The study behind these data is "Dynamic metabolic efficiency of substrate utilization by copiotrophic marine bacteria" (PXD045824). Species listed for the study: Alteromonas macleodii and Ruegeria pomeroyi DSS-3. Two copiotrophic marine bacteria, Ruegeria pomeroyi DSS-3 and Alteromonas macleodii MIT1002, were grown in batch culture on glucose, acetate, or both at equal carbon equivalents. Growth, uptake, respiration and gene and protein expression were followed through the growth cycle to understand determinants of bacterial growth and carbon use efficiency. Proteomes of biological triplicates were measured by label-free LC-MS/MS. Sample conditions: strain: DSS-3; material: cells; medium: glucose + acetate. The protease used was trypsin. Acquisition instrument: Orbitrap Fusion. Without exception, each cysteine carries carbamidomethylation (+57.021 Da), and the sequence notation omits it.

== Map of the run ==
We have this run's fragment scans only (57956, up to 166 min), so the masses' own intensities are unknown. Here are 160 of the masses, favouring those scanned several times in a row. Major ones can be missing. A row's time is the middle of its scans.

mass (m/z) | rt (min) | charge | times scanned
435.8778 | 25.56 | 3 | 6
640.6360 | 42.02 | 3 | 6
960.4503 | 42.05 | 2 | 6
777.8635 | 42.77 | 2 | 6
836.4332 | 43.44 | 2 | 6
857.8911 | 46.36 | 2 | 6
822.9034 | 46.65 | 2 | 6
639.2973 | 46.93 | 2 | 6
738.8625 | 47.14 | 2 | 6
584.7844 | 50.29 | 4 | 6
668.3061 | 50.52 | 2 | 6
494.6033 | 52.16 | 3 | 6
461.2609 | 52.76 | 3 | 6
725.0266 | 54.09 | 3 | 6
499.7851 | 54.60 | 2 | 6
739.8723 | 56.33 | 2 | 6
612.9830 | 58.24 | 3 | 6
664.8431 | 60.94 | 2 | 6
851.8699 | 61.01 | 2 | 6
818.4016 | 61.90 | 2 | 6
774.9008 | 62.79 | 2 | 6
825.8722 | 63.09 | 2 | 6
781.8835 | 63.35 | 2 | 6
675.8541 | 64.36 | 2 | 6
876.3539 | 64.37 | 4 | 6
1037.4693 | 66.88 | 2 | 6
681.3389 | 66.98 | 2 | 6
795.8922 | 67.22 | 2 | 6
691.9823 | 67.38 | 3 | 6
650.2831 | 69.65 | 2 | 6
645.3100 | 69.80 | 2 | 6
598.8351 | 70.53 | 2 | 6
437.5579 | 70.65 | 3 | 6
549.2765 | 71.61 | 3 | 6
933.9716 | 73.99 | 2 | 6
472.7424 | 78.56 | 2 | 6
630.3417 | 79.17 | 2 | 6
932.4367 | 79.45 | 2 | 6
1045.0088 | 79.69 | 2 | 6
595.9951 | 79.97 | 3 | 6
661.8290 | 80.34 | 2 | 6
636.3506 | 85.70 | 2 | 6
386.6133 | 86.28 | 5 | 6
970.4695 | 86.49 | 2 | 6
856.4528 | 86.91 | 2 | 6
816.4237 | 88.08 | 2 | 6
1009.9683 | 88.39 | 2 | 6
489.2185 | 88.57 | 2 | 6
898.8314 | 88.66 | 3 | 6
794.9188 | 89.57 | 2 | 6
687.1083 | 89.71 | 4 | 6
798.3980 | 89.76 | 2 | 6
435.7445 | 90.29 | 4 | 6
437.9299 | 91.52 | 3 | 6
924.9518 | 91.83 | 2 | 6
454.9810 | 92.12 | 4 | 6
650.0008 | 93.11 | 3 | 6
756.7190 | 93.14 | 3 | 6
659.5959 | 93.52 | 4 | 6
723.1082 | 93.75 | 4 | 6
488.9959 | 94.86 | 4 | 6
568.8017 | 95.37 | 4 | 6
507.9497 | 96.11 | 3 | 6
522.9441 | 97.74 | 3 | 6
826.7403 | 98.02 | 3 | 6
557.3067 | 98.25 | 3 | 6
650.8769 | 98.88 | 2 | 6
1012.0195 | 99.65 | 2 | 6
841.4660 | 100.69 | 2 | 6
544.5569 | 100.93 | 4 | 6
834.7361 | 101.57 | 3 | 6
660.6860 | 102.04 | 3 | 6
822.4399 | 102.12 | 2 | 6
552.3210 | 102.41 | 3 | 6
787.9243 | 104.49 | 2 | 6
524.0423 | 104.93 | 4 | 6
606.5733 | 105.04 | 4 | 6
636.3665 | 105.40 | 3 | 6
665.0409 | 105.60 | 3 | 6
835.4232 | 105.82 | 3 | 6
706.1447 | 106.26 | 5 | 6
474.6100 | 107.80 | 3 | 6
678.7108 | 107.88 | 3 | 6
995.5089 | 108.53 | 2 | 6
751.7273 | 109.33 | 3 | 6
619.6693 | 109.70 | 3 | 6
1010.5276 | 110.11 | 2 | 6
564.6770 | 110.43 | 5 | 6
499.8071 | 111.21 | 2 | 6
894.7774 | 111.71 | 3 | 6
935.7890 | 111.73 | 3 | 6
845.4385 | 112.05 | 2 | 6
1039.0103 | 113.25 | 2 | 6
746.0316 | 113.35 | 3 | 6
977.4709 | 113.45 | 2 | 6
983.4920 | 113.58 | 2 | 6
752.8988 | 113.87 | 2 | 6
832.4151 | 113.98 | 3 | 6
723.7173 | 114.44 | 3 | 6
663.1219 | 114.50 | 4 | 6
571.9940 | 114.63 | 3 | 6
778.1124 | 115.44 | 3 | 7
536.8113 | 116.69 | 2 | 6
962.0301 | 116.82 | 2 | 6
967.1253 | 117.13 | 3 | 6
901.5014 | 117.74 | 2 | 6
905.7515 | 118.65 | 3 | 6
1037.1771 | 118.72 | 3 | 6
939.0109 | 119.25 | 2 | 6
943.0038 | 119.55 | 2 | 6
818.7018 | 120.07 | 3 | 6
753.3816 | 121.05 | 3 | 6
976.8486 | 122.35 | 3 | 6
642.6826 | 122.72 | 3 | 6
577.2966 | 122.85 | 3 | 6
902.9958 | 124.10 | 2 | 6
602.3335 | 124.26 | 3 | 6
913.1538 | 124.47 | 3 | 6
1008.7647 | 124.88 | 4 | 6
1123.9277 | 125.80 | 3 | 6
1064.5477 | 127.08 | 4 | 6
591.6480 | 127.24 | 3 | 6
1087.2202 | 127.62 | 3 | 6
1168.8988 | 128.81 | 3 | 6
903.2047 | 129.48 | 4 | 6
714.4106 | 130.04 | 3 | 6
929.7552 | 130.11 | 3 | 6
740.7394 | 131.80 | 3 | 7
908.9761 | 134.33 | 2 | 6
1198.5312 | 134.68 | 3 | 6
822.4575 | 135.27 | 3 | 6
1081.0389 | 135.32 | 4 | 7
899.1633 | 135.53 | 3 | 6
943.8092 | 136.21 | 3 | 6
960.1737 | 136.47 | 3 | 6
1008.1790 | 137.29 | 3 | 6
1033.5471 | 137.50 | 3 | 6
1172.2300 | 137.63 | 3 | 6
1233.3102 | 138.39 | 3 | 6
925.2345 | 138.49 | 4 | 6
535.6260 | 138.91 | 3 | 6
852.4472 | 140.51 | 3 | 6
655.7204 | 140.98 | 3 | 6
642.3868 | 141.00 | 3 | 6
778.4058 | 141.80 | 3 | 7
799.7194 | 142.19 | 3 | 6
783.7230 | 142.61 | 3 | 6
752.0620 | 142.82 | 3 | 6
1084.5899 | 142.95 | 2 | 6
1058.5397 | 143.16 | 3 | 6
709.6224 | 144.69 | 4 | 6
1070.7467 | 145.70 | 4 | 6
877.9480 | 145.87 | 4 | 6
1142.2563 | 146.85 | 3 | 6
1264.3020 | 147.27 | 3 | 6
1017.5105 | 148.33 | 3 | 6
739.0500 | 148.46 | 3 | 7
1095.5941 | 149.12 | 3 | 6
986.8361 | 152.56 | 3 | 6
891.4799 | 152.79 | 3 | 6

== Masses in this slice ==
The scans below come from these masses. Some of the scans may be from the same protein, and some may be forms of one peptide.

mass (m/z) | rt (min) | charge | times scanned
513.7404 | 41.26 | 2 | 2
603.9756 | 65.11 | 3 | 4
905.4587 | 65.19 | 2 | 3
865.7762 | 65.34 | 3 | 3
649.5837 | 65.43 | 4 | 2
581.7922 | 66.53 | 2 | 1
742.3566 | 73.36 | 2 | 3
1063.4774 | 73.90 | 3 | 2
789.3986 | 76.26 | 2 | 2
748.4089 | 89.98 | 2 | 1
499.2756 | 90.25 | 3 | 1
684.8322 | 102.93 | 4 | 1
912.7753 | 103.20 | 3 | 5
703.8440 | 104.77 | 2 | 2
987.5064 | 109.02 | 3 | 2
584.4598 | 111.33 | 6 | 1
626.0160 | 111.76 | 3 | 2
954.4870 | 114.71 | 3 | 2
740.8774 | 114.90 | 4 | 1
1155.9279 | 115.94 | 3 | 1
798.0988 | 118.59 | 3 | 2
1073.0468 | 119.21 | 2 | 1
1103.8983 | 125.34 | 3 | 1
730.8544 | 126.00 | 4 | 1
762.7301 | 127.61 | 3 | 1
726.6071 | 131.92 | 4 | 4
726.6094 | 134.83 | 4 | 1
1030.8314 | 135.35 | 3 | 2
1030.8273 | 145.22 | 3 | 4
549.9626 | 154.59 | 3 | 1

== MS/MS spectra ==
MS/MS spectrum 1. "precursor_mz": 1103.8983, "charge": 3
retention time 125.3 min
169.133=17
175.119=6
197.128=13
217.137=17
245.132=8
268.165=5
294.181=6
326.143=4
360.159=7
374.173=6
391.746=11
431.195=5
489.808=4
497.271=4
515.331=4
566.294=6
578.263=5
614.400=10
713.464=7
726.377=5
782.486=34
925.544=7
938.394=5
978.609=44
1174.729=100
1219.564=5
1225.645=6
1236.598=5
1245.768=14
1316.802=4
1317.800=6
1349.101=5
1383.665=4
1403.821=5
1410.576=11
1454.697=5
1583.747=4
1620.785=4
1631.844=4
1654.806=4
Peak labels: internal-PV-CO = 169.133, y1 = 175.119, internal-PV = 197.128, a2 = 217.137, b2 = 245.132, internal-APV = 268.165, internal-PVP = 294.181, b3 = 360.159, y7^2+ = 391.746, b4 = 431.195, y9^2+ = 489.808, internal-PTLGGA = 497.271, y4 = 515.331, b5 = 578.263, y7 = 782.486, b9 = 938.394, y9 = 978.609, y11 = 1174.729, y12 = 1245.768, y13 = 1316.802, y13 13C = 1317.800, b13 = 1410.576
Peptide candidates:
  IMDAFSSGESQQEPTLGGASAAPVPVPGILNLR (highly likely, 90%)
From: Hemolysin, putative (SPOA0009, Q5LLL1)
Probably mixed in: MIEAAVEEDDDAMMEYLEGNEPDVPTLRK, 3+, precursor 1104.17. Ions: b3 = 374.173, y5 = 614.400, y6 = 713.464, y8 = 925.544, y11 = 1225.645

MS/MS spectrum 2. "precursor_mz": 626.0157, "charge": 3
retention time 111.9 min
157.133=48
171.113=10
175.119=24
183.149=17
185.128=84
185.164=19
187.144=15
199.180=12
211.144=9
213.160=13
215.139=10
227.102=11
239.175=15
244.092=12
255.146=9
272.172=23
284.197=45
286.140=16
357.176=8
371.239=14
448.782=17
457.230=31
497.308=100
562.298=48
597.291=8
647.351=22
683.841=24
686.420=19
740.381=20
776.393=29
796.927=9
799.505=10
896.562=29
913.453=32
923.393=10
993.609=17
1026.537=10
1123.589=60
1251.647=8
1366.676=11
Peak labels: a2 = 157.133, internal-AV = 171.113, y1 = 175.119, internal-PL-CO = 183.149, b2 = 185.128, internal-VL-CO = 185.164, internal-PL = 211.144, internal-VL = 213.160, internal-DGA = 244.092, y2-NH3 = 255.146, y2 = 272.172, b3 = 284.197, internal-LDG = 286.140, internal-LDGA = 357.176, y3 = 371.239, y7^2+ = 457.230, y9^2+ = 562.298, y5 = 647.351, y12^2+ = 683.841, y13^2+ = 740.381, y6 = 776.393, y14^2+ = 796.927, y7 = 913.453, y8 = 1026.537, y9 = 1123.589, y11 = 1251.647, y12 = 1366.676
Peptide candidates:
  IAVLLDGAPLHEFEVPR (almost certain, 99%)
From: LysM domain protein (SPO2336, Q5LQZ6)

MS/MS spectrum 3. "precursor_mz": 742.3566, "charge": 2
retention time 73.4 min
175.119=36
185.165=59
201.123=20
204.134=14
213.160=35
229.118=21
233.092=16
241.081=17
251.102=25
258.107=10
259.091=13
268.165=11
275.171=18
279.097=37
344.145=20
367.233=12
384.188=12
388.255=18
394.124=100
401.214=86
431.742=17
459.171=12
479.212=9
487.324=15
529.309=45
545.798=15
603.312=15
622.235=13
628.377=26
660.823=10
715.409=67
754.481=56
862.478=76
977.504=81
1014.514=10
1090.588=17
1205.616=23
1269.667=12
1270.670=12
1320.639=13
Peak labels: y1 = 175.119, internal-DL-CO = 201.123, internal-DL = 229.118, a2 = 251.102, b2 = 279.097, internal-DDL = 344.145, y3-NH3 = 384.188, b3 = 394.124, y3 = 401.214, y7^2+ = 431.742, internal-DDLD = 459.171, y4 = 529.309, y9^2+ = 545.798, y10^2+ = 603.312, b5 = 622.235, y5 = 628.377, y11^2+ = 660.823, y6 = 715.409, y7 = 862.478, y8 = 977.504, y9 = 1090.588, y10 = 1205.616, y11 = 1320.639
Peptide candidates:
  YDDLDFSVKPER (almost certain, 99%)
From: 3-isopropylmalate dehydrogenase (leuB, Q5LWZ5)
Probably mixed in: IVEEEQPGIVLAGK, 2+, precursor 741.41. Ions: y2 = 204.134, b2 = 213.160, y3 = 275.171, y4 = 388.255, y5 = 487.324, y8 = 754.481, y12 = 1269.667

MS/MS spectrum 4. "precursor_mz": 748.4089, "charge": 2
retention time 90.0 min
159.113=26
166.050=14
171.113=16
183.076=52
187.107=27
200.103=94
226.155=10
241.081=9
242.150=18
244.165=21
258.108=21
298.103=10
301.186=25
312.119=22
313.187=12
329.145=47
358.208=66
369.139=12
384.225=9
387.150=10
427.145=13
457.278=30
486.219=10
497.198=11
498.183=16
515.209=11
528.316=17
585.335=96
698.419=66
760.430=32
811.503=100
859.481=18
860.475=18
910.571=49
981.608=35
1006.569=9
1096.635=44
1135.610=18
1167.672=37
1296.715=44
Peak labels: internal-AV = 171.113, b2-NH3 = 183.076, b2 = 200.103, y2-H2O = 226.155, internal-LGA = 242.150, y2 = 244.165, internal-QE = 258.108, y3 = 301.186, b3-NH3 = 312.119, b3 = 329.145, y4 = 358.208, internal-EADA = 387.150, y5 = 457.278, b5-H2O = 497.198, b5-NH3 = 498.183, b5 = 515.209, y6 = 528.316, y7 = 585.335, y8 = 698.419, y9 = 811.503, y10 = 910.571, y11 = 981.608, y12 = 1096.635, y13 = 1167.672, y14 = 1296.715
Peptide candidates:
  AQEADAVLLGAVGGPK (almost certain, 99%)
From: 3-isopropylmalate dehydrogenase (leuB, Q5LWZ5)

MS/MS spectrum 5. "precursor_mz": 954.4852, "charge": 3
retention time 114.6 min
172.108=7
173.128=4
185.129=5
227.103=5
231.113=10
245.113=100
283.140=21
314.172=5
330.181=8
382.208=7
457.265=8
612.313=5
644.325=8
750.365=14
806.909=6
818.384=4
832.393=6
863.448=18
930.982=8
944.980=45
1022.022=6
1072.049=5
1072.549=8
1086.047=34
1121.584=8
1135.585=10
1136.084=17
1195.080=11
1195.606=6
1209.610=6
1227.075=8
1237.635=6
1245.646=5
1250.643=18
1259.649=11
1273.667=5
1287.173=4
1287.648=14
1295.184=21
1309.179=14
Peak labels: internal-AI = 185.129, y2-H2O = 227.103, y2 = 245.113, internal-PGQ = 283.140, internal-PGQV = 382.208, b11^2+ = 644.325, b13^2+ = 750.365, b14^2+ = 806.909, b7 = 832.393, b15^2+ = 863.448, b16^2+ = 944.980, b18^2+ = 1022.022, b19^2+ = 1086.047, b20^2+ = 1135.585, b20^2+ 13C = 1136.084, b22-H2O^2+ = 1250.643, b22^2+ = 1259.649, b11 = 1287.648, b23^2+ = 1309.179
Peptide candidates:
  VFEANRDAIRDPDLIYPGQVFTVPE (highly likely, 90%)
From: LysM domain protein (SPO2336, Q5LQZ6)

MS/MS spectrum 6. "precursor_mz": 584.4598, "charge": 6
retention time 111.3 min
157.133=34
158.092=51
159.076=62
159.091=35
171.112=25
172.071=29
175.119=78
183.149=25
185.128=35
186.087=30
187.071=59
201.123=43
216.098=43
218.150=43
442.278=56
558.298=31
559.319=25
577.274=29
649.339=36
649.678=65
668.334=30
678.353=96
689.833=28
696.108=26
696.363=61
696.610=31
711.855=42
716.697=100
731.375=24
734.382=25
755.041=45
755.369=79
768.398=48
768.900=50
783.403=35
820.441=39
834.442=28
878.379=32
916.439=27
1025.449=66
Peak labels: nothing assigned
Peptide candidates: unknown

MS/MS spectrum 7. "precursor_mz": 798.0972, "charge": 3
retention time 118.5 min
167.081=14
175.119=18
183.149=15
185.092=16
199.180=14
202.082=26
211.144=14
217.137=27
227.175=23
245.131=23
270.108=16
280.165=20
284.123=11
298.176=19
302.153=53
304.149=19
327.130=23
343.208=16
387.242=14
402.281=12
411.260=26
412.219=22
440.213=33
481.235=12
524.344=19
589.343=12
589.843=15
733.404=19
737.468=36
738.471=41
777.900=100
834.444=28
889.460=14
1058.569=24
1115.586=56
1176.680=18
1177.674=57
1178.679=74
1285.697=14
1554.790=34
Peak labels: b2 = 202.082, internal-PGD = 270.108, internal-PSL-H2O = 280.165, internal-GPE = 284.123, internal-PSL = 298.176, internal-VMA = 302.153, internal-PGDG = 327.130, y3 = 402.281, internal-PSLL = 411.260, internal-NPSL = 412.219, internal-PGDGI = 440.213, b5-H2O = 481.235, internal-PSLLI = 524.344, y6 = 733.404, y15^2+ = 777.900, y16^2+ = 834.444, y9 = 1058.569, y10 = 1115.586, y12 = 1285.697, y15 = 1554.790
Peptide candidates:
  SNPSLLILPGDGIGPEVMAEVRK (highly likely, 90%)
From: 3-isopropylmalate dehydrogenase (leuB, Q5LWZ5)

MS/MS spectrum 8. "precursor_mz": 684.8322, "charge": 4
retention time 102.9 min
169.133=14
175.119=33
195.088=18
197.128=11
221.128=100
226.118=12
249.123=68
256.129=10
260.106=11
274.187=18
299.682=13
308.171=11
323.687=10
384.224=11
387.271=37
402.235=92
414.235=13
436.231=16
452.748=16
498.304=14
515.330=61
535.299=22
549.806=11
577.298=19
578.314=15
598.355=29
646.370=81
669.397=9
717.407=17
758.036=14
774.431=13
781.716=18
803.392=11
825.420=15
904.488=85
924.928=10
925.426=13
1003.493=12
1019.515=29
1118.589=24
Peak labels: y1 = 175.119, internal-GAM = 260.106, y2 = 274.187, y5^2+ = 323.687, y3 = 387.271, b4 = 414.235, y8-NH3^2+ = 436.231, y4-NH3 = 498.304, y4 = 515.330, b5 = 577.298, y5 = 646.370, y6 = 717.407, y7 = 774.431, b7 = 803.392, b16^2+ = 924.928, b16^2+ 13C = 925.426, y9 = 1003.493
Peptide candidates:
  VAKDYPEVELSHMYADNGAMQLVR (almost certain, 99%)
From: 3-isopropylmalate dehydrogenase (leuB, Q5LWZ5)

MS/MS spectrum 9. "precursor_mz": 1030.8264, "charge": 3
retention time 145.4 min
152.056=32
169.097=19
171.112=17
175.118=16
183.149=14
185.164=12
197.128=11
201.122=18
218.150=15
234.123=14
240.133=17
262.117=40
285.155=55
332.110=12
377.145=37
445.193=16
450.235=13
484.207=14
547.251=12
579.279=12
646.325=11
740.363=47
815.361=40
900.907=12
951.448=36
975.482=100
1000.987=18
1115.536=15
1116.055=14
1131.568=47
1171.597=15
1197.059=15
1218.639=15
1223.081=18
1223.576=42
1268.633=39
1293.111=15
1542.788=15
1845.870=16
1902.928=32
Peak labels: b2 = 171.112, internal-VP = 197.128, y2-NH3 = 201.122, y2 = 218.150, internal-NF-CO = 234.123, internal-NF = 262.117, b3 = 285.155, internal-SED = 332.110, internal-NFD = 377.145, internal-SEDL = 445.193, y4 = 450.235, b5 = 547.251, y5 = 579.279, b6 = 646.325, y19^2+ = 951.448, y9 = 975.482, y20^2+ = 1000.987, y11 = 1131.568, y24^2+ = 1223.081, y24^2+ 13C = 1223.576, y12 = 1268.633
Peptide candidates:
  GLNFDVSEDLVGGAAYDVHGVPLADETMAK (highly likely, 90%)
From: 3-isopropylmalate dehydrogenase (leuB, Q5LWZ5)

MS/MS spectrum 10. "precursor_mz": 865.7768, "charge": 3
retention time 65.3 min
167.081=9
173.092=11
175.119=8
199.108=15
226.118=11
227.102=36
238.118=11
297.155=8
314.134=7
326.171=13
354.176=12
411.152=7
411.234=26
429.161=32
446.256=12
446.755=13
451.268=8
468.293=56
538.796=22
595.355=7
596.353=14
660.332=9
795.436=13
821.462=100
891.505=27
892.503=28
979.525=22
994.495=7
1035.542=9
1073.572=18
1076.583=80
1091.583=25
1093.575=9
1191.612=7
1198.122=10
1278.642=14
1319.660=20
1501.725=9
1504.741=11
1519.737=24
Peak labels: a2 = 173.092, y1 = 175.119, internal-PE-CO = 199.108, internal-QP = 226.118, internal-PE = 227.102, internal-PAQ = 297.155, internal-PES = 314.134, internal-PEV = 326.171, internal-PQQ = 354.176, y7^2+ = 411.234, internal-PESD = 429.161, y4-NH3 = 451.268, y4 = 468.293, y10^2+ = 538.796, internal-PEVLR = 595.355, y5 = 596.353, b7 = 795.436, y7 = 821.462, y9 = 979.525, y19^2+ = 1035.542, b10-H2O = 1073.572, y10 = 1076.583, b10 = 1091.583, y11 = 1191.612, y22^2+ = 1198.122, y12 = 1278.642, b14-H2O = 1501.725, y14 = 1504.741, b14 = 1519.737
Peptide candidates:
  EAPEVLRPAQPESDPSAPQQPPVR (almost certain, 99%)
From: LysM domain protein (SPO2336, Q5LQZ6)

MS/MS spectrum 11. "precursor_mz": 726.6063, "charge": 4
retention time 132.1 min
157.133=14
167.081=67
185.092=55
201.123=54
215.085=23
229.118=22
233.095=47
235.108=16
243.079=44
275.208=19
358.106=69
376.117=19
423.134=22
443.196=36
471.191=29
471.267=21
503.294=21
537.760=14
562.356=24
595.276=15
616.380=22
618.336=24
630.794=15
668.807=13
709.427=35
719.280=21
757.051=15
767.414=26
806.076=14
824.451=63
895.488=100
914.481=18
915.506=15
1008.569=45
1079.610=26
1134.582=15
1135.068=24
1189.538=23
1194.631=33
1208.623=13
Peak labels: internal-SL = 201.123, internal-DL = 229.118, a2 = 233.095, internal-FS = 235.108, b2-H2O = 243.079, y2 = 275.208, b3-H2O = 358.106, b3 = 376.117, internal-CFD = 423.134, b4-H2O = 471.191, internal-SNLR = 471.267, y5 = 562.356, y6 = 709.427, internal-PAQCFD = 719.280, y7 = 824.451, y8 = 895.488, y9 = 1008.569, y10 = 1079.610, y20^2+ = 1134.582, y11 = 1194.631
Peptide candidates:
  EMDLFSNLRPAQCFDALADFSSLKK (highly likely, 90%)
From: 3-isopropylmalate dehydrogenase (leuB, Q5LWZ5)

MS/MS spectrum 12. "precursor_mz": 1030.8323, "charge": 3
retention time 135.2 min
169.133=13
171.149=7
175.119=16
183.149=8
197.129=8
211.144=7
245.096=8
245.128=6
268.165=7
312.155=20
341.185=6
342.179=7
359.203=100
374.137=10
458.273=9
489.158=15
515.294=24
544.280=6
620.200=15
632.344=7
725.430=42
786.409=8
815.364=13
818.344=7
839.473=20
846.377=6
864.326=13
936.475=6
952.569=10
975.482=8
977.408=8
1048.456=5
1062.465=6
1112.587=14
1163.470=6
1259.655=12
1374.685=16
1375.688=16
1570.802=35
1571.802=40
Peak labels: internal-VP-CO = 169.133, a2 = 171.149, y1 = 175.119, internal-PL-CO = 183.149, internal-VP = 197.129, internal-PL = 211.144, internal-M[+15.9949]P = 245.096, internal-PF = 245.128, internal-PLG = 268.165, internal-PVD = 312.155, y3-NH3 = 342.179, y3 = 359.203, y4 = 458.273, y5 = 515.294, internal-PFLAD = 544.280, y7 = 725.430, b7 = 818.344, y8 = 839.473, b9 = 1062.465, y10 = 1112.587, y11 = 1259.655, y12 = 1374.685, y12 13C = 1375.688, y14 = 1570.802, y14 13C = 1571.802
Peptide candidates:
  VVPMEDM[+15.9949]PFLADGTPVDFCLNPLGVPSR selected as M+1 (highly likely, 90%)
From: DNA-directed RNA polymerase subunit beta (rpoB, Q5LMQ5)

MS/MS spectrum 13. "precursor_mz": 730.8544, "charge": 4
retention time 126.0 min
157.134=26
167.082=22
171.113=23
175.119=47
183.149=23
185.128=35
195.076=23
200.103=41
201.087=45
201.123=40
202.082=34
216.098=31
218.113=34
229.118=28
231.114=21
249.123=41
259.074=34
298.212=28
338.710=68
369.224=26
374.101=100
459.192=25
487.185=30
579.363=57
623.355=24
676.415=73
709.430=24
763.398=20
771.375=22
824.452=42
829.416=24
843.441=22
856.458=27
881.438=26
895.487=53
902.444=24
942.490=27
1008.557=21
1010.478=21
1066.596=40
Peak labels: b2-H2O = 259.074, b3-H2O = 374.101, b4-H2O = 487.185, y6 = 709.430, y7 = 824.452, y22^3+ = 843.441, y8 = 895.487, y9 = 1008.557
Peptide candidates:
  EM[+15.9949]DLFSNLRPAQCFDALADFSSLKK selected as M+1 (about even, 50%)
  EM[+15.9949]DLFSN[+0.9840]LRPAQCFDALADFSSLKK (less likely, 5%)
The 1 Da shift has two readings: isotope or deamidation.
From: 3-isopropylmalate dehydrogenase (leuB, Q5LWZ5), if the peptide is right

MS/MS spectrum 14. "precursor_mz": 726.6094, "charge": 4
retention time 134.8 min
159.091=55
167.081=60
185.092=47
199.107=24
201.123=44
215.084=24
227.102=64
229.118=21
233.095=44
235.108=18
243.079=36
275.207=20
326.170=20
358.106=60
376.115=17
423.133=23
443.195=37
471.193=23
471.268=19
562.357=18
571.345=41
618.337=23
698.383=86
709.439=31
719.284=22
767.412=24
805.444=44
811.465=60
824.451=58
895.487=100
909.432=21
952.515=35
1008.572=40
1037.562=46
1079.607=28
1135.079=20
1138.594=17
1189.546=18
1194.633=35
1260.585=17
Same precursor as scan 11, but 3 min later. Shared peaks include that scan's b3, y2, y5, y7, y8, y9, y10 and y11.
Peak labels: a2 = 233.095, b2-H2O = 243.079, y2 = 275.207, b3-H2O = 358.106, b3 = 376.115, internal-CFD = 423.133, b4-H2O = 471.193, internal-SNLR = 471.268, y5 = 562.357, internal-PAQCFD = 719.284, y7 = 824.451, y8 = 895.487, y9 = 1008.572, y10 = 1079.607, y11 = 1194.633
Peptide candidates:
  EMDLFSNLRPAQCFDALADFSSLKK (highly likely, 90%)
From: 3-isopropylmalate dehydrogenase (leuB, Q5LWZ5)
Probably mixed in: LREGLEIPEWFSFPEVVK, 3+, precursor 725.72. Ions: y5 = 571.345, b6 = 698.383, y7 = 805.444, b7 = 811.465, y8 = 952.515, b9 = 1037.562, y9 = 1138.594

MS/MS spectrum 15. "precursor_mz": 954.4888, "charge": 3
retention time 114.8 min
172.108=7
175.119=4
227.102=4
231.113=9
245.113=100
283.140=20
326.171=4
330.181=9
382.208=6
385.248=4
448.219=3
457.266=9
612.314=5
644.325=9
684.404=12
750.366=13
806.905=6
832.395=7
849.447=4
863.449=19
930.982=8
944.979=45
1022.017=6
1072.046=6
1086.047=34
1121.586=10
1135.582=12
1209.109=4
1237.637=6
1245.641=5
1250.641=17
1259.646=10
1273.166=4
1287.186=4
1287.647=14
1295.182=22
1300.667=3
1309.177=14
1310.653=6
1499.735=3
Same precursor as scan 5 and at about the same time. Recurring here: scan 5's b15^2+, b16^2+, b18^2+, b19^2+, b20^2+, b22^2+, b23^2+ and y2.
Peak labels: y2-H2O = 227.102, y2 = 245.113, internal-PGQ = 283.140, y3-H2O = 326.171, internal-PGQV = 382.208, b11^2+ = 644.325, b13^2+ = 750.366, b14^2+ = 806.905, b7 = 832.395, b15^2+ = 863.449, b16^2+ = 944.979, b18^2+ = 1022.017, b19^2+ = 1086.047, b20^2+ = 1135.582, b21^2+ = 1209.109, b22-H2O^2+ = 1250.641, b22^2+ = 1259.646, b11 = 1287.647, b23-NH3^2+ = 1300.667, b23^2+ = 1309.177, b13 = 1499.735
Peptide candidates:
  VFEANRDAIRDPDLIYPGQVFTVPE (almost certain, 99%)
From: LysM domain protein (SPO2336, Q5LQZ6)

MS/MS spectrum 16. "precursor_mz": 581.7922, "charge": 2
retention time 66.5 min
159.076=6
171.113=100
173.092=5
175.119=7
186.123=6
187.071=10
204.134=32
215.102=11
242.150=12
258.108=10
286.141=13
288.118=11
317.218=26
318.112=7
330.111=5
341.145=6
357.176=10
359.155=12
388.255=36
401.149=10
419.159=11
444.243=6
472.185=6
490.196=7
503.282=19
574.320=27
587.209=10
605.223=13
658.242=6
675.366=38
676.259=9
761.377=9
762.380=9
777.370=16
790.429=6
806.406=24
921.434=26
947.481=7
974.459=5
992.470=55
Peak labels: internal-AD-CO = 159.076, b2 = 171.113, internal-TA = 173.092, y2-H2O = 186.123, internal-AD = 187.071, y2 = 204.134, b3 = 242.150, internal-ADA = 258.108, internal-VAD = 286.141, internal-TAD = 288.118, y3 = 317.218, internal-ADM = 318.112, b4 = 357.176, internal-TADA = 359.155, y4 = 388.255, internal-ADMT = 419.159, y5 = 503.282, y6 = 574.320, y7 = 675.366, y8 = 806.406, y9 = 921.434, y10-H2O = 974.459, y10 = 992.470
Peptide candidates:
  AVADMTADALGK (almost certain, 99%)
From: LysM domain protein (SPO2336, Q5LQZ6)

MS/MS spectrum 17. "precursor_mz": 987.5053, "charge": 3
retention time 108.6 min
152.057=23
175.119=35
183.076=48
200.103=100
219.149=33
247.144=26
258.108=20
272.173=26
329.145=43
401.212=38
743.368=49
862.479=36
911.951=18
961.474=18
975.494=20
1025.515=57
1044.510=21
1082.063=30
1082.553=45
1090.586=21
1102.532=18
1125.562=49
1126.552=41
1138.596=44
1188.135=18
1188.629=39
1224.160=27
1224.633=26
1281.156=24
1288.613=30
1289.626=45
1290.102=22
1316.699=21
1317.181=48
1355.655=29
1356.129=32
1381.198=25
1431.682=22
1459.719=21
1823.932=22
Against scan 3, the neutral mass is about 1476.80 Da heavier. Recurring here: scan 3's y1, y3, y7 and y9.
Peak labels: y1 = 175.119, b2-NH3 = 183.076, b2 = 200.103, internal-QE = 258.108, b3 = 329.145, y3 = 401.212, y7 = 862.479, y16^2+ = 911.951, y17^2+ = 961.474, y19^2+ = 1025.515, y20^2+ = 1082.063, y9 = 1090.586, b12 = 1138.596, y22^2+ = 1188.135, y22^2+ 13C = 1188.629, y24^2+ = 1281.156, y25^2+ = 1316.699, y26^2+ = 1381.198
Peptide candidates:
  AQEADAVLLGAVGGPKYDDLDFSVKPER (highly likely, 90%)
From: 3-isopropylmalate dehydrogenase (leuB, Q5LWZ5)

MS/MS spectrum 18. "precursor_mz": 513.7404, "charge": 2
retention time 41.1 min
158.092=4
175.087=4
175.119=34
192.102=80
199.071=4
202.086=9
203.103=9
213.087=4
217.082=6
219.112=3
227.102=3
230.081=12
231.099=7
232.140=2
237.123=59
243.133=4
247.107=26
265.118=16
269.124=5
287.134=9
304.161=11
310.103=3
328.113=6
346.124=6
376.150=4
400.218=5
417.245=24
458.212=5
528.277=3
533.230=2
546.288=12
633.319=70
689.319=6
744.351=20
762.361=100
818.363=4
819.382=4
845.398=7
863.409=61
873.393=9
Peak labels: y1-NH3 = 158.092, y1 = 175.119, internal-ES-H2O = 199.071, internal-TE-CO = 203.103, internal-TE-H2O = 213.087, internal-ES = 217.082, internal-TE = 231.099, a2 = 237.123, internal-EI = 243.133, b2-H2O = 247.107, b2 = 265.118, y2-NH3 = 287.134, y2 = 304.161, internal-ESE-H2O = 328.113, internal-ESE = 346.124, b3-H2O = 376.150, y3-NH3 = 400.218, y3 = 417.245, y4-H2O = 528.277, y4 = 546.288, y5 = 633.319, y6-H2O = 744.351, y6 = 762.361, y7-H2O = 845.398, y7 = 863.409
Peptide candidates:
  YTESEIER (almost certain, 99%)
From: 3-isopropylmalate dehydrogenase (leuB, Q5LWZ5)

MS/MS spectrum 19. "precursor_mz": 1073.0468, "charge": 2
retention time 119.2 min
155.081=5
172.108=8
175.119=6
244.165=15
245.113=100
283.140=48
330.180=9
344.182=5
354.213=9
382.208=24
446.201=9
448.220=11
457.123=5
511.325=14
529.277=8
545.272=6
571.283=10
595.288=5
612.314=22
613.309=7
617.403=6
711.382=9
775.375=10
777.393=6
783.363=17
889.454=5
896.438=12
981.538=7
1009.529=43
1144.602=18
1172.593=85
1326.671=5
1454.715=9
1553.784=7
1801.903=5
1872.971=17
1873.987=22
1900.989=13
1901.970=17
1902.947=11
Relative to scan 5, this peptide measures about 716.35 Da lighter. The peaks in common include that scan's y2. Moved by the same mass, divided by the ion's charge: scan 5's b11 to 571.283 (b5 here), b20^2+ to 777.393 (b14^2+ here).
Peak labels: internal-PG = 155.081, y2 = 245.113, internal-PGQ = 283.140, y3 = 344.182, internal-PGQV = 382.208, internal-YPGQ = 446.201, internal-PGQVF = 529.277, b5 = 571.283, b14^2+ = 777.393, b7 = 783.363, b8 = 896.438, a9 = 981.538, b9 = 1009.529, a10 = 1144.602, b10 = 1172.593, b12 = 1326.671, b13 = 1454.715, b14 = 1553.784, b16 = 1801.903, a17 = 1872.971, a17 13C = 1873.987, b17 = 1900.989
Peptide candidates:
  DAIRDPDLIYPGQVFTVPE (almost certain, 99%)
From: LysM domain protein (SPO2336, Q5LQZ6)

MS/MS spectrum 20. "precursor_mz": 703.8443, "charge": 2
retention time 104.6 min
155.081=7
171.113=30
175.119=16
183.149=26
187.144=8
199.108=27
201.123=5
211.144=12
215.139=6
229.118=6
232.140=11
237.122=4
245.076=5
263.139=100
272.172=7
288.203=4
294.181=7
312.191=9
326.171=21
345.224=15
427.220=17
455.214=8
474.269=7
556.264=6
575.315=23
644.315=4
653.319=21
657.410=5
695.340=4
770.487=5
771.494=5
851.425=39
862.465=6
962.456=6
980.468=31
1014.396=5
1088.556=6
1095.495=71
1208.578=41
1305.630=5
Peak labels: a2 = 171.113, y1 = 175.119, internal-PL-CO = 183.149, b2 = 199.108, internal-LD-CO = 201.123, internal-PL = 211.144, internal-LD = 229.118, y2 = 232.140, internal-DE = 245.076, b3-H2O = 294.181, b3 = 312.191, internal-PLD = 326.171, y3 = 345.224, b4 = 427.220, internal-PLDE = 455.214, y4 = 474.269, b5 = 556.264, y5 = 575.315, y11-H2O^2+ = 644.315, y11^2+ = 653.319, y7 = 851.425, y8-H2O = 962.456, y8 = 980.468, y9 = 1095.495, y10 = 1208.578, y11 = 1305.630
Peptide candidates:
  TPLDEFETEIGR (almost certain, 99%)
From: Hemolysin, putative (SPOA0009, Q5LLL1)

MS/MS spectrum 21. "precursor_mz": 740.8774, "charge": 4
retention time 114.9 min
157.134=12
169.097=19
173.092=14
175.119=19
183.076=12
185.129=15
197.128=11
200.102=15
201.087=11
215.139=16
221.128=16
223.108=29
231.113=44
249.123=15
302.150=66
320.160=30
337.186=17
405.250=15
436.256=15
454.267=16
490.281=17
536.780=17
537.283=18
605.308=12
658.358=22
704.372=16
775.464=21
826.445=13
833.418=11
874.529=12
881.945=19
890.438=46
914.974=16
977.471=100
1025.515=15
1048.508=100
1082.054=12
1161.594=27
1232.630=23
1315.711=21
Same neutral mass as scan 17, at another charge, but 6 min later. Recurring here: scan 17's b2, y1, y19^2+ and y20^2+.
Peak labels: y1 = 175.119, b2-NH3 = 183.076, b2 = 200.102, y9-NH3^2+ = 537.283, y19^2+ = 1025.515, y20^2+ = 1082.054
Peptide candidates:
  AQEADAVLLGAVGGPKYDDLDFSVKPER (about even, 60%)
From: 3-isopropylmalate dehydrogenase (leuB, Q5LWZ5), if the peptide is right

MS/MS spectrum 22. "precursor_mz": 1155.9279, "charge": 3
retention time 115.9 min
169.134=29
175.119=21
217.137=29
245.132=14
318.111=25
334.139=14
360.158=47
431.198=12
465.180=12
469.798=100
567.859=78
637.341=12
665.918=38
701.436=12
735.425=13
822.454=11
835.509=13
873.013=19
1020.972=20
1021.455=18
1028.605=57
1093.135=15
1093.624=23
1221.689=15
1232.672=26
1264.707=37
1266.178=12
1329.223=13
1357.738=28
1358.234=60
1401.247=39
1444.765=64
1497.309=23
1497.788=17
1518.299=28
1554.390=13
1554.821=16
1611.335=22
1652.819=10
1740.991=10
Compared with scan 1, this peptide measures about 156.09 Da heavier. Recurring here: that scan's b2, b3, b4 and y1. Moved by the same mass, divided by the ion's charge: that scan's y7^2+ to 469.798 (y8^2+ here), y9^2+ to 567.859 (y10^2+ here).
Peak labels: y1 = 175.119, a2 = 217.137, b2 = 245.132, internal-MDA = 318.111, internal-DAF = 334.139, b3 = 360.158, b4 = 431.198, internal-MDAF = 465.180, y8^2+ = 469.798, y10^2+ = 567.859, y12^2+ = 665.918, y13^2+ = 701.436, y18^2+ = 873.013, y21^2+ = 1028.605, y22^2+ = 1093.135, y25^2+ = 1264.707, y26^2+ = 1329.223, y27^2+ = 1357.738, y27^2+ 13C = 1358.234, y28^2+ = 1401.247, y29^2+ = 1444.765, y30^2+ = 1518.299, y32^2+ = 1611.335
Peptide candidates:
  IMDAFSSGESQQEPTLGGASAAPVPVPGILNLRR (highly likely, 90%)
From: Hemolysin, putative (SPOA0009, Q5LLL1)

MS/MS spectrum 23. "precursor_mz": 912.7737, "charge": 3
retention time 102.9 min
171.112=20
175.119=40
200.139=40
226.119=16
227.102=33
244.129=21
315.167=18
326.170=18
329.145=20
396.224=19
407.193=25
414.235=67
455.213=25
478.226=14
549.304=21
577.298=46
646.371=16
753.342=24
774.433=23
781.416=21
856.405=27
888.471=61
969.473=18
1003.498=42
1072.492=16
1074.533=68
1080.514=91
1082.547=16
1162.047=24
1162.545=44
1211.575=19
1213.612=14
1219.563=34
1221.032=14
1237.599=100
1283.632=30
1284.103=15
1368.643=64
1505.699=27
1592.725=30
The same neutral mass as scan 8, in a different charge state and at about the same time. The peaks in common include that scan's b4, b5, y1, y5, y7 and y9.
Peak labels: b2 = 171.112, y1 = 175.119, internal-AK = 200.139, internal-PE = 227.102, internal-KD = 244.129, internal-AKD = 315.167, internal-PEV = 326.170, b4-H2O = 396.224, internal-KDY = 407.193, b4 = 414.235, internal-PEVE = 455.213, internal-AKDY = 478.226, a5 = 549.304, b5 = 577.298, y5 = 646.371, y7 = 774.433, y8 = 888.471, y9 = 1003.498, y10 = 1074.533, y19^2+ = 1080.514, y20^2+ = 1162.047, y20^2+ 13C = 1162.545, b11-H2O = 1213.612, y21^2+ = 1219.563, y11 = 1237.599, y12 = 1368.643, y13 = 1505.699, y14 = 1592.725
Peptide candidates:
  VAKDYPEVELSHMYADNGAMQLVR (almost certain, 99%)
From: 3-isopropylmalate dehydrogenase (leuB, Q5LWZ5)

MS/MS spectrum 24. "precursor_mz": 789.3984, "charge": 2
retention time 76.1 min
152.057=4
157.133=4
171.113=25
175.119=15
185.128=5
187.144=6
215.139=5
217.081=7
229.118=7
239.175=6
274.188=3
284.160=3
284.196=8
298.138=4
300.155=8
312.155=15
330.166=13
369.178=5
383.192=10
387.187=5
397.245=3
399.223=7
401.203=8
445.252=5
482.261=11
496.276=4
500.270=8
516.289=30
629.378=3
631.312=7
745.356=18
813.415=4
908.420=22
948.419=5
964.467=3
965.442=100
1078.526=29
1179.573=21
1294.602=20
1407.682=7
Peak labels: internal-AL-CO = 157.133, b2 = 171.113, y1 = 175.119, internal-AL = 185.128, internal-TI-CO = 187.144, internal-TI = 215.139, internal-DT = 217.081, internal-LD = 229.118, y2 = 274.188, b3 = 284.196, internal-ALD = 300.155, internal-LDT-H2O = 312.155, internal-LDT = 330.166, internal-DTIG = 387.187, b4 = 399.223, internal-ALDT = 401.203, y4 = 445.252, b5-H2O = 482.261, b5 = 500.270, y5 = 516.289, y6 = 631.312, y7 = 745.356, y8 = 908.420, y9-NH3 = 948.419, y9 = 965.442, y10 = 1078.526, y11 = 1179.573, y12 = 1294.602, y13 = 1407.682
Peptide candidates:
  VALDTIGYNDAGNVR (almost certain, 99%)
From: LysM domain protein (SPO2336, Q5LQZ6)

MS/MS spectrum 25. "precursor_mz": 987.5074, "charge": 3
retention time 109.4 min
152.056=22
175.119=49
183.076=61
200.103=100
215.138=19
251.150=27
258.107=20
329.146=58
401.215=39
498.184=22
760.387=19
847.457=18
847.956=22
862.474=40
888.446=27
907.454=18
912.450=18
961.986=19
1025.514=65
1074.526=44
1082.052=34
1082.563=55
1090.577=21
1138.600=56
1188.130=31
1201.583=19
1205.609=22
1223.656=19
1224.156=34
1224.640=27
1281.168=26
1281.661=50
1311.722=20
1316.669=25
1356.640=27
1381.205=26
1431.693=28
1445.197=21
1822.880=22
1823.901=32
The same precursor as scan 17. Shared peaks include scan 17's y3, y7, y9, y19^2+, y20^2+, y22^2+, y24^2+ and y26^2+.
Peak labels: y1 = 175.119, b2-NH3 = 183.076, b2 = 200.103, internal-QE = 258.107, b3 = 329.146, y3 = 401.215, b5-NH3 = 498.184, y7 = 862.474, y19^2+ = 1025.514, y20^2+ = 1082.052, y20^2+ 13C = 1082.563, y9 = 1090.577, b12 = 1138.600, y22^2+ = 1188.130, y10 = 1205.609, y23^2+ = 1223.656, y23^2+ 13C = 1224.156, y24^2+ = 1281.168, y24^2+ 13C = 1281.661, y25^2+ = 1316.669, y26^2+ = 1381.205, y16 = 1822.880
Peptide candidates:
  AQEADAVLLGAVGGPKYDDLDFSVKPER (highly likely, 90%)
From: 3-isopropylmalate dehydrogenase (leuB, Q5LWZ5)

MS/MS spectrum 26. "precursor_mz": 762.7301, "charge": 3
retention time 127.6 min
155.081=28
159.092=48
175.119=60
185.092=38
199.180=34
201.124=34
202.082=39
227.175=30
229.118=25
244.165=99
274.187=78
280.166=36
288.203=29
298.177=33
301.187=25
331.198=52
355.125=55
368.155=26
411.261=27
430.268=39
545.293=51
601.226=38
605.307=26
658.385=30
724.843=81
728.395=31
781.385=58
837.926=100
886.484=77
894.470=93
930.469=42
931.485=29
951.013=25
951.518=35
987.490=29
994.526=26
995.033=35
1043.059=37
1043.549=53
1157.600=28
Relative to scan 7, this peptide measures about 106.10 Da lighter. Shared peaks include scan 7's b2. Moved by the same mass, divided by the ion's charge: that scan's y15^2+ to 724.843 (y14^2+ here), y16^2+ to 781.385 (y15^2+ here).
Peak labels: internal-PG = 155.081, y1 = 175.119, internal-PS = 185.092, internal-LL-CO = 199.180, internal-SL = 201.124, b2 = 202.082, internal-LL = 227.175, internal-EV = 229.118, y2 = 274.187, internal-PSL-H2O = 280.166, internal-PSL = 298.177, b4-H2O = 368.155, internal-PSLL = 411.261, y5 = 605.307, y14^2+ = 724.843, y15^2+ = 781.385, y16^2+ = 837.926, y17^2+ = 894.470, y8 = 930.469, y18^2+ = 951.013, y18^2+ 13C = 951.518, y9 = 987.490, y19^2+ = 994.526, y19^2+ 13C = 995.033, y20^2+ = 1043.059, y11 = 1157.600
Peptide candidates:
  SNPSLLILPGDGIGPEVMAEVR with a sodium ion in place of a proton (+21.982 Da); the site is not settled (highly likely, 90%)
From: 3-isopropylmalate dehydrogenase (leuB, Q5LWZ5)

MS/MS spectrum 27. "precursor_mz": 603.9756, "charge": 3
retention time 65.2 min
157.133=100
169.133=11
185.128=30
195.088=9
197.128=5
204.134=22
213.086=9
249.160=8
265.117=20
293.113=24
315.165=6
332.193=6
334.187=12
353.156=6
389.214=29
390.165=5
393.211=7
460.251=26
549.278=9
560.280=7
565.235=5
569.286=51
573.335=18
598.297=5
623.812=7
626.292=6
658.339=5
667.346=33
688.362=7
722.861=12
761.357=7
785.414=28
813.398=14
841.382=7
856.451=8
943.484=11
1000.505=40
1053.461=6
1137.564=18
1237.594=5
Peak labels: a2 = 157.133, internal-PV-CO = 169.133, b2 = 185.128, internal-HG = 195.088, internal-PV = 197.128, y2 = 204.134, internal-PD = 213.086, internal-YE-CO = 265.117, internal-YE = 293.113, y3-NH3 = 315.165, y3 = 332.193, internal-PVH = 334.187, internal-HGSA = 353.156, y4 = 389.214, internal-YEP = 390.165, y8^2+ = 393.211, y5 = 460.251, internal-PVHGSA = 549.278, y12-H2O^2+ = 560.280, y12^2+ = 569.286, y6 = 573.335, parent-NH3^3+ = 598.297, y14-H2O^2+ = 658.339, y14^2+ = 667.346, y7 = 688.362, y15-H2O^2+ = 722.861, y8 = 785.414, y16^2+ = 813.398, y9 = 856.451, y10 = 943.484, y11 = 1000.505, y12 = 1137.564, b12 = 1237.594
Peptide candidates:
  ALYEPVHGSAPDIAGQGK (almost certain, 99%)
From: 3-isopropylmalate dehydrogenase (leuB, Q5LWZ5)

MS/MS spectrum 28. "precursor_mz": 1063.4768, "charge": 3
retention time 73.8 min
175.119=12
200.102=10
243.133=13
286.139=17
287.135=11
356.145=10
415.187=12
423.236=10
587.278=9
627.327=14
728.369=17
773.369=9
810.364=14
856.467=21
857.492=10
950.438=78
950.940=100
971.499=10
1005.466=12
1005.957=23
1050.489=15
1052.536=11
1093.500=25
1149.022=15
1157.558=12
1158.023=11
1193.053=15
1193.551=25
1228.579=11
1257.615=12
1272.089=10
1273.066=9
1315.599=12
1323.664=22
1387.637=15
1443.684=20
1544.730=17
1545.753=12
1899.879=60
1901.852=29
Peak labels: y1 = 175.119, internal-AQ = 200.102, internal-IE = 243.133, b3 = 286.139, internal-AQS = 287.135, internal-PEE = 356.145, b4 = 415.187, y3 = 423.236, y5 = 627.327, y6 = 728.369, y7 = 856.467, y17^2+ = 950.438, y17^2+ 13C = 950.940, y8 = 971.499, y18-H2O^2+ = 1005.466, y18-NH3^2+ = 1005.957, y20^2+ = 1093.500, y21-NH3^2+ = 1149.022, y22^2+ = 1193.053, y22^2+ 13C = 1193.551, y23^2+ = 1228.579, y11 = 1257.615, y24^2+ = 1272.089, y25^2+ = 1315.599, y27^2+ = 1387.637, y13 = 1443.684, y14 = 1544.730, y17 = 1899.879
Peptide candidates:
  GDIEGSSSAAQSAQPEETGETNADKTGFFTR (almost certain, 99%)
From: Hemolysin, putative (SPOA0009, Q5LLL1)

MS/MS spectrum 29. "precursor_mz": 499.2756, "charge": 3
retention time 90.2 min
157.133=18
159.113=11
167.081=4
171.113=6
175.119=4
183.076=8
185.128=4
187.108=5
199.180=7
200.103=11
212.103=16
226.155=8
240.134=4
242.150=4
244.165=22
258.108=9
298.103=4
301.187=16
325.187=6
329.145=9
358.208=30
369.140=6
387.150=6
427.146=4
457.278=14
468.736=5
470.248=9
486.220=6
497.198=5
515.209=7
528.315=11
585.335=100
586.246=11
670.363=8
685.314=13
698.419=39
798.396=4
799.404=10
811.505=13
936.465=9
The same neutral mass as scan 4, in a different charge state and at about the same time. Shared peaks include scan 4's y2, y3, y4, y5, y6, y7, y8 and y9.
Peak labels: internal-AV = 171.113, b2-NH3 = 183.076, b2 = 200.103, internal-GGP = 212.103, y2-H2O = 226.155, internal-LGA = 242.150, y2 = 244.165, internal-QE = 258.108, y3 = 301.187, b3 = 329.145, y4 = 358.208, internal-EADA = 387.150, y5 = 457.278, b5-H2O = 497.198, b5 = 515.209, y6 = 528.315, y7 = 585.335, b6 = 586.246, b7 = 685.314, y8 = 698.419, b8 = 798.396, y9 = 811.505
Peptide candidates:
  AQEADAVLLGAVGGPK (almost certain, 99%)
From: 3-isopropylmalate dehydrogenase (leuB, Q5LWZ5)
Probably mixed in: AIPNLTQDEMAEKIHETVSHAR, 5+, precursor 498.85. Ions: y1 = 175.119, b2 = 185.128, y4 = 470.248, y6 = 670.363, y7 = 799.404, y8 = 936.465

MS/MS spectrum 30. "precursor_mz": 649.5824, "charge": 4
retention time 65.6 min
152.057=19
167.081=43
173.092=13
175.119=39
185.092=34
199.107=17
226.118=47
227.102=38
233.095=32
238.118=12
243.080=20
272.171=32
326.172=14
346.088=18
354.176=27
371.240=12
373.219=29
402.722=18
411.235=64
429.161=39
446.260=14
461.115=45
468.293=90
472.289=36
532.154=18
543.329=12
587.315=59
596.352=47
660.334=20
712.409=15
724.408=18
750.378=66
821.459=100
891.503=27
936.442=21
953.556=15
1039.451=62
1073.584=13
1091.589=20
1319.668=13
Same neutral mass as scan 10, in a different charge state and at about the same time. Recurring here: that scan's b10, y1, y4, y5, y7 and y7^2+.
Peak labels: internal-PS-H2O = 167.081, a2 = 173.092, y1 = 175.119, internal-PS = 185.092, internal-PE-CO = 199.107, internal-QP = 226.118, internal-PE = 227.102, internal-PEV = 326.172, internal-PQQ = 354.176, y3 = 371.240, y7-NH3^2+ = 402.722, y7^2+ = 411.235, internal-PESD = 429.161, y4 = 468.293, y5 = 596.352, y6 = 724.408, y7 = 821.459, b10 = 1091.589
Peptide candidates:
  EAPEVLRPAQPESDPSAPQQPPVR (highly likely, 90%)
From: LysM domain protein (SPO2336, Q5LQZ6)

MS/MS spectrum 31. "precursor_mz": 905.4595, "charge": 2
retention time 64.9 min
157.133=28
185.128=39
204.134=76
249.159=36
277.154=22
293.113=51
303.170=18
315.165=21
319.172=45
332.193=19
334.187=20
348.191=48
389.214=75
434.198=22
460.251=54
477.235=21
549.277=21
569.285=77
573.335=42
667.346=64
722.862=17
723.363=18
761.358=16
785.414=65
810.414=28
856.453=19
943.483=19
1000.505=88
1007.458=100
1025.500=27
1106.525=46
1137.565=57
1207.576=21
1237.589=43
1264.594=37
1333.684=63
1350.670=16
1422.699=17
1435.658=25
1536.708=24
The same neutral mass as scan 27, at another charge and at about the same time. Shared peaks include scan 27's y6, y8, y9, y10, y11, y12, y12^2+ and y14^2+.
Peak labels: a2 = 157.133, b2 = 185.128, y2 = 204.134, internal-LY-CO = 249.159, internal-LY = 277.154, internal-YE = 293.113, y3-NH3 = 315.165, y3 = 332.193, internal-PVH = 334.187, b3 = 348.191, y4 = 389.214, y5 = 460.251, b4 = 477.235, internal-PVHGSA = 549.277, y12^2+ = 569.285, y6 = 573.335, y14^2+ = 667.346, y15-H2O^2+ = 722.862, y15-H2O^2+ 13C = 723.363, y8 = 785.414, b7 = 810.414, y9 = 856.453, y10 = 943.483, y11 = 1000.505, b10 = 1025.500, y12 = 1137.565, b12 = 1237.589, y14 = 1333.684, b13 = 1350.670
Peptide candidates:
  ALYEPVHGSAPDIAGQGK (almost certain, 99%)
From: 3-isopropylmalate dehydrogenase (leuB, Q5LWZ5)

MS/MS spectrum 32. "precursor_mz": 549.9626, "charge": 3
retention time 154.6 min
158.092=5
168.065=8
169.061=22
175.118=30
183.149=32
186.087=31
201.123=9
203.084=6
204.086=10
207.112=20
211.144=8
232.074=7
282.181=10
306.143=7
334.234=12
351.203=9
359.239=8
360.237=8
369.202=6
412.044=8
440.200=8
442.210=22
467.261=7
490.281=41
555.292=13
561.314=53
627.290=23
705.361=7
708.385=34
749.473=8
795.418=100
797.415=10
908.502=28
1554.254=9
Peak labels: a2 = 158.092, b2-NH3 = 169.061, y1 = 175.118, internal-PI-CO = 183.149, b2 = 186.087, internal-LS = 201.123, internal-AM = 203.084, internal-PI = 211.144, internal-AC = 232.074, internal-PIA = 282.181, internal-SFA = 306.143, y3 = 359.239, internal-PIAC = 442.210, b5 = 467.261, y4 = 490.281, internal-PIACI = 555.292, y5 = 561.314, b6 = 627.290, y6 = 708.385, y7 = 795.418, y8 = 908.502
Peptide candidates:
  ANPIACILSFAMALR (almost certain, 99%)
From: 3-isopropylmalate dehydrogenase (leuB, Q5LWZ5)

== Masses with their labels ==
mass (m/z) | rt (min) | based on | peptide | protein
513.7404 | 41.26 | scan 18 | YTESEIER | leuB
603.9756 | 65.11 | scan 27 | ALYEPVHGSAPDIAGQGK | leuB
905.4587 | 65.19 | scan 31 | ALYEPVHGSAPDIAGQGK | leuB
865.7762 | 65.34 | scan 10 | EAPEVLRPAQPESDPSAPQQPPVR | LysM domain protein (Q5LQZ6)
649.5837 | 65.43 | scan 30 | EAPEVLRPAQPESDPSAPQQPPVR | LysM domain protein (Q5LQZ6)
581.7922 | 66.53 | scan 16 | AVADMTADALGK | LysM domain protein (Q5LQZ6)
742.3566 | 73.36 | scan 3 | YDDLDFSVKPER | leuB
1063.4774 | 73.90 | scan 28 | GDIEGSSSAAQSAQPEETGETNADKTGFFTR | Hemolysin, putative (Q5LLL1)
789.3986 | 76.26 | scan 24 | VALDTIGYNDAGNVR | LysM domain protein (Q5LQZ6)
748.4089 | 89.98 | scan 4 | AQEADAVLLGAVGGPK | leuB
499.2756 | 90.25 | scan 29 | AQEADAVLLGAVGGPK | leuB
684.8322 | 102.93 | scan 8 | VAKDYPEVELSHMYADNGAMQLVR | leuB
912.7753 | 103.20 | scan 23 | VAKDYPEVELSHMYADNGAMQLVR | leuB
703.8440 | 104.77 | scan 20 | TPLDEFETEIGR | Hemolysin, putative (Q5LLL1)
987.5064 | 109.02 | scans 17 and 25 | AQEADAVLLGAVGGPKYDDLDFSVKPER | leuB
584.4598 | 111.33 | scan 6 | not assigned | -
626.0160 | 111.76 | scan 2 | IAVLLDGAPLHEFEVPR | LysM domain protein (Q5LQZ6)
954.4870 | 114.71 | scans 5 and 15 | VFEANRDAIRDPDLIYPGQVFTVPE | LysM domain protein (Q5LQZ6)
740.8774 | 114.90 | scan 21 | AQEADAVLLGAVGGPKYDDLDFSVKPER (uncertain) | leuB, if the peptide is right
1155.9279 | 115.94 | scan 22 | IMDAFSSGESQQEPTLGGASAAPVPVPGILNLRR | Hemolysin, putative (Q5LLL1)
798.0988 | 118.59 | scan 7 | SNPSLLILPGDGIGPEVMAEVRK | leuB
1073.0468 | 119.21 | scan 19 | DAIRDPDLIYPGQVFTVPE | LysM domain protein (Q5LQZ6)
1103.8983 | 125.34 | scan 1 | IMDAFSSGESQQEPTLGGASAAPVPVPGILNLR | Hemolysin, putative (Q5LLL1)
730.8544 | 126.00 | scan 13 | EM[+15.9949]DLFSNLRPAQCFDALADFSSLKK selected as M+1 (uncertain) | leuB, if the peptide is right
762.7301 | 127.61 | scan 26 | SNPSLLILPGDGIGPEVMAEVR + a sodium ion in place of a proton (+21.982 Da) (site open) | leuB
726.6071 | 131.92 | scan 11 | EMDLFSNLRPAQCFDALADFSSLKK | leuB
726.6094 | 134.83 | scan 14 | EMDLFSNLRPAQCFDALADFSSLKK | leuB
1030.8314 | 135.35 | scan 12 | VVPMEDM[+15.9949]PFLADGTPVDFCLNPLGVPSR selected as M+1 | rpoB
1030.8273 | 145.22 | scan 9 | GLNFDVSEDLVGGAAYDVHGVPLADETMAK | leuB
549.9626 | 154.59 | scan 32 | ANPIACILSFAMALR | leuB

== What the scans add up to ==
- Scans 1, 20, 22 and 28: 4 peptides of Hemolysin, putative (SPOA0009, Q5LLL1). These scans cover residues 2-66 and 220-231 of its 295 residues.
- Scans 2, 5, 10, 15, 16, 19, 24 and 30: 6 peptides of LysM domain protein (SPO2336, Q5LQZ6). These scans cover residues 158-174, 397-411, 430-441, 478-501 and 528-552 of its 552 residues.
- Scans 3, 4, 7, 8, 9, 11, 14, 17, 18, 23, 25, 26, 27, 29, 31 and 32: 11 peptides of 3-isopropylmalate dehydrogenase (leuB, Q5LWZ5). These scans cover residues 2-24, 34-91, 99-123, 164-171, 209-232 and 280-312 of its 367 residues. Scans 13 and 21 may belong here too.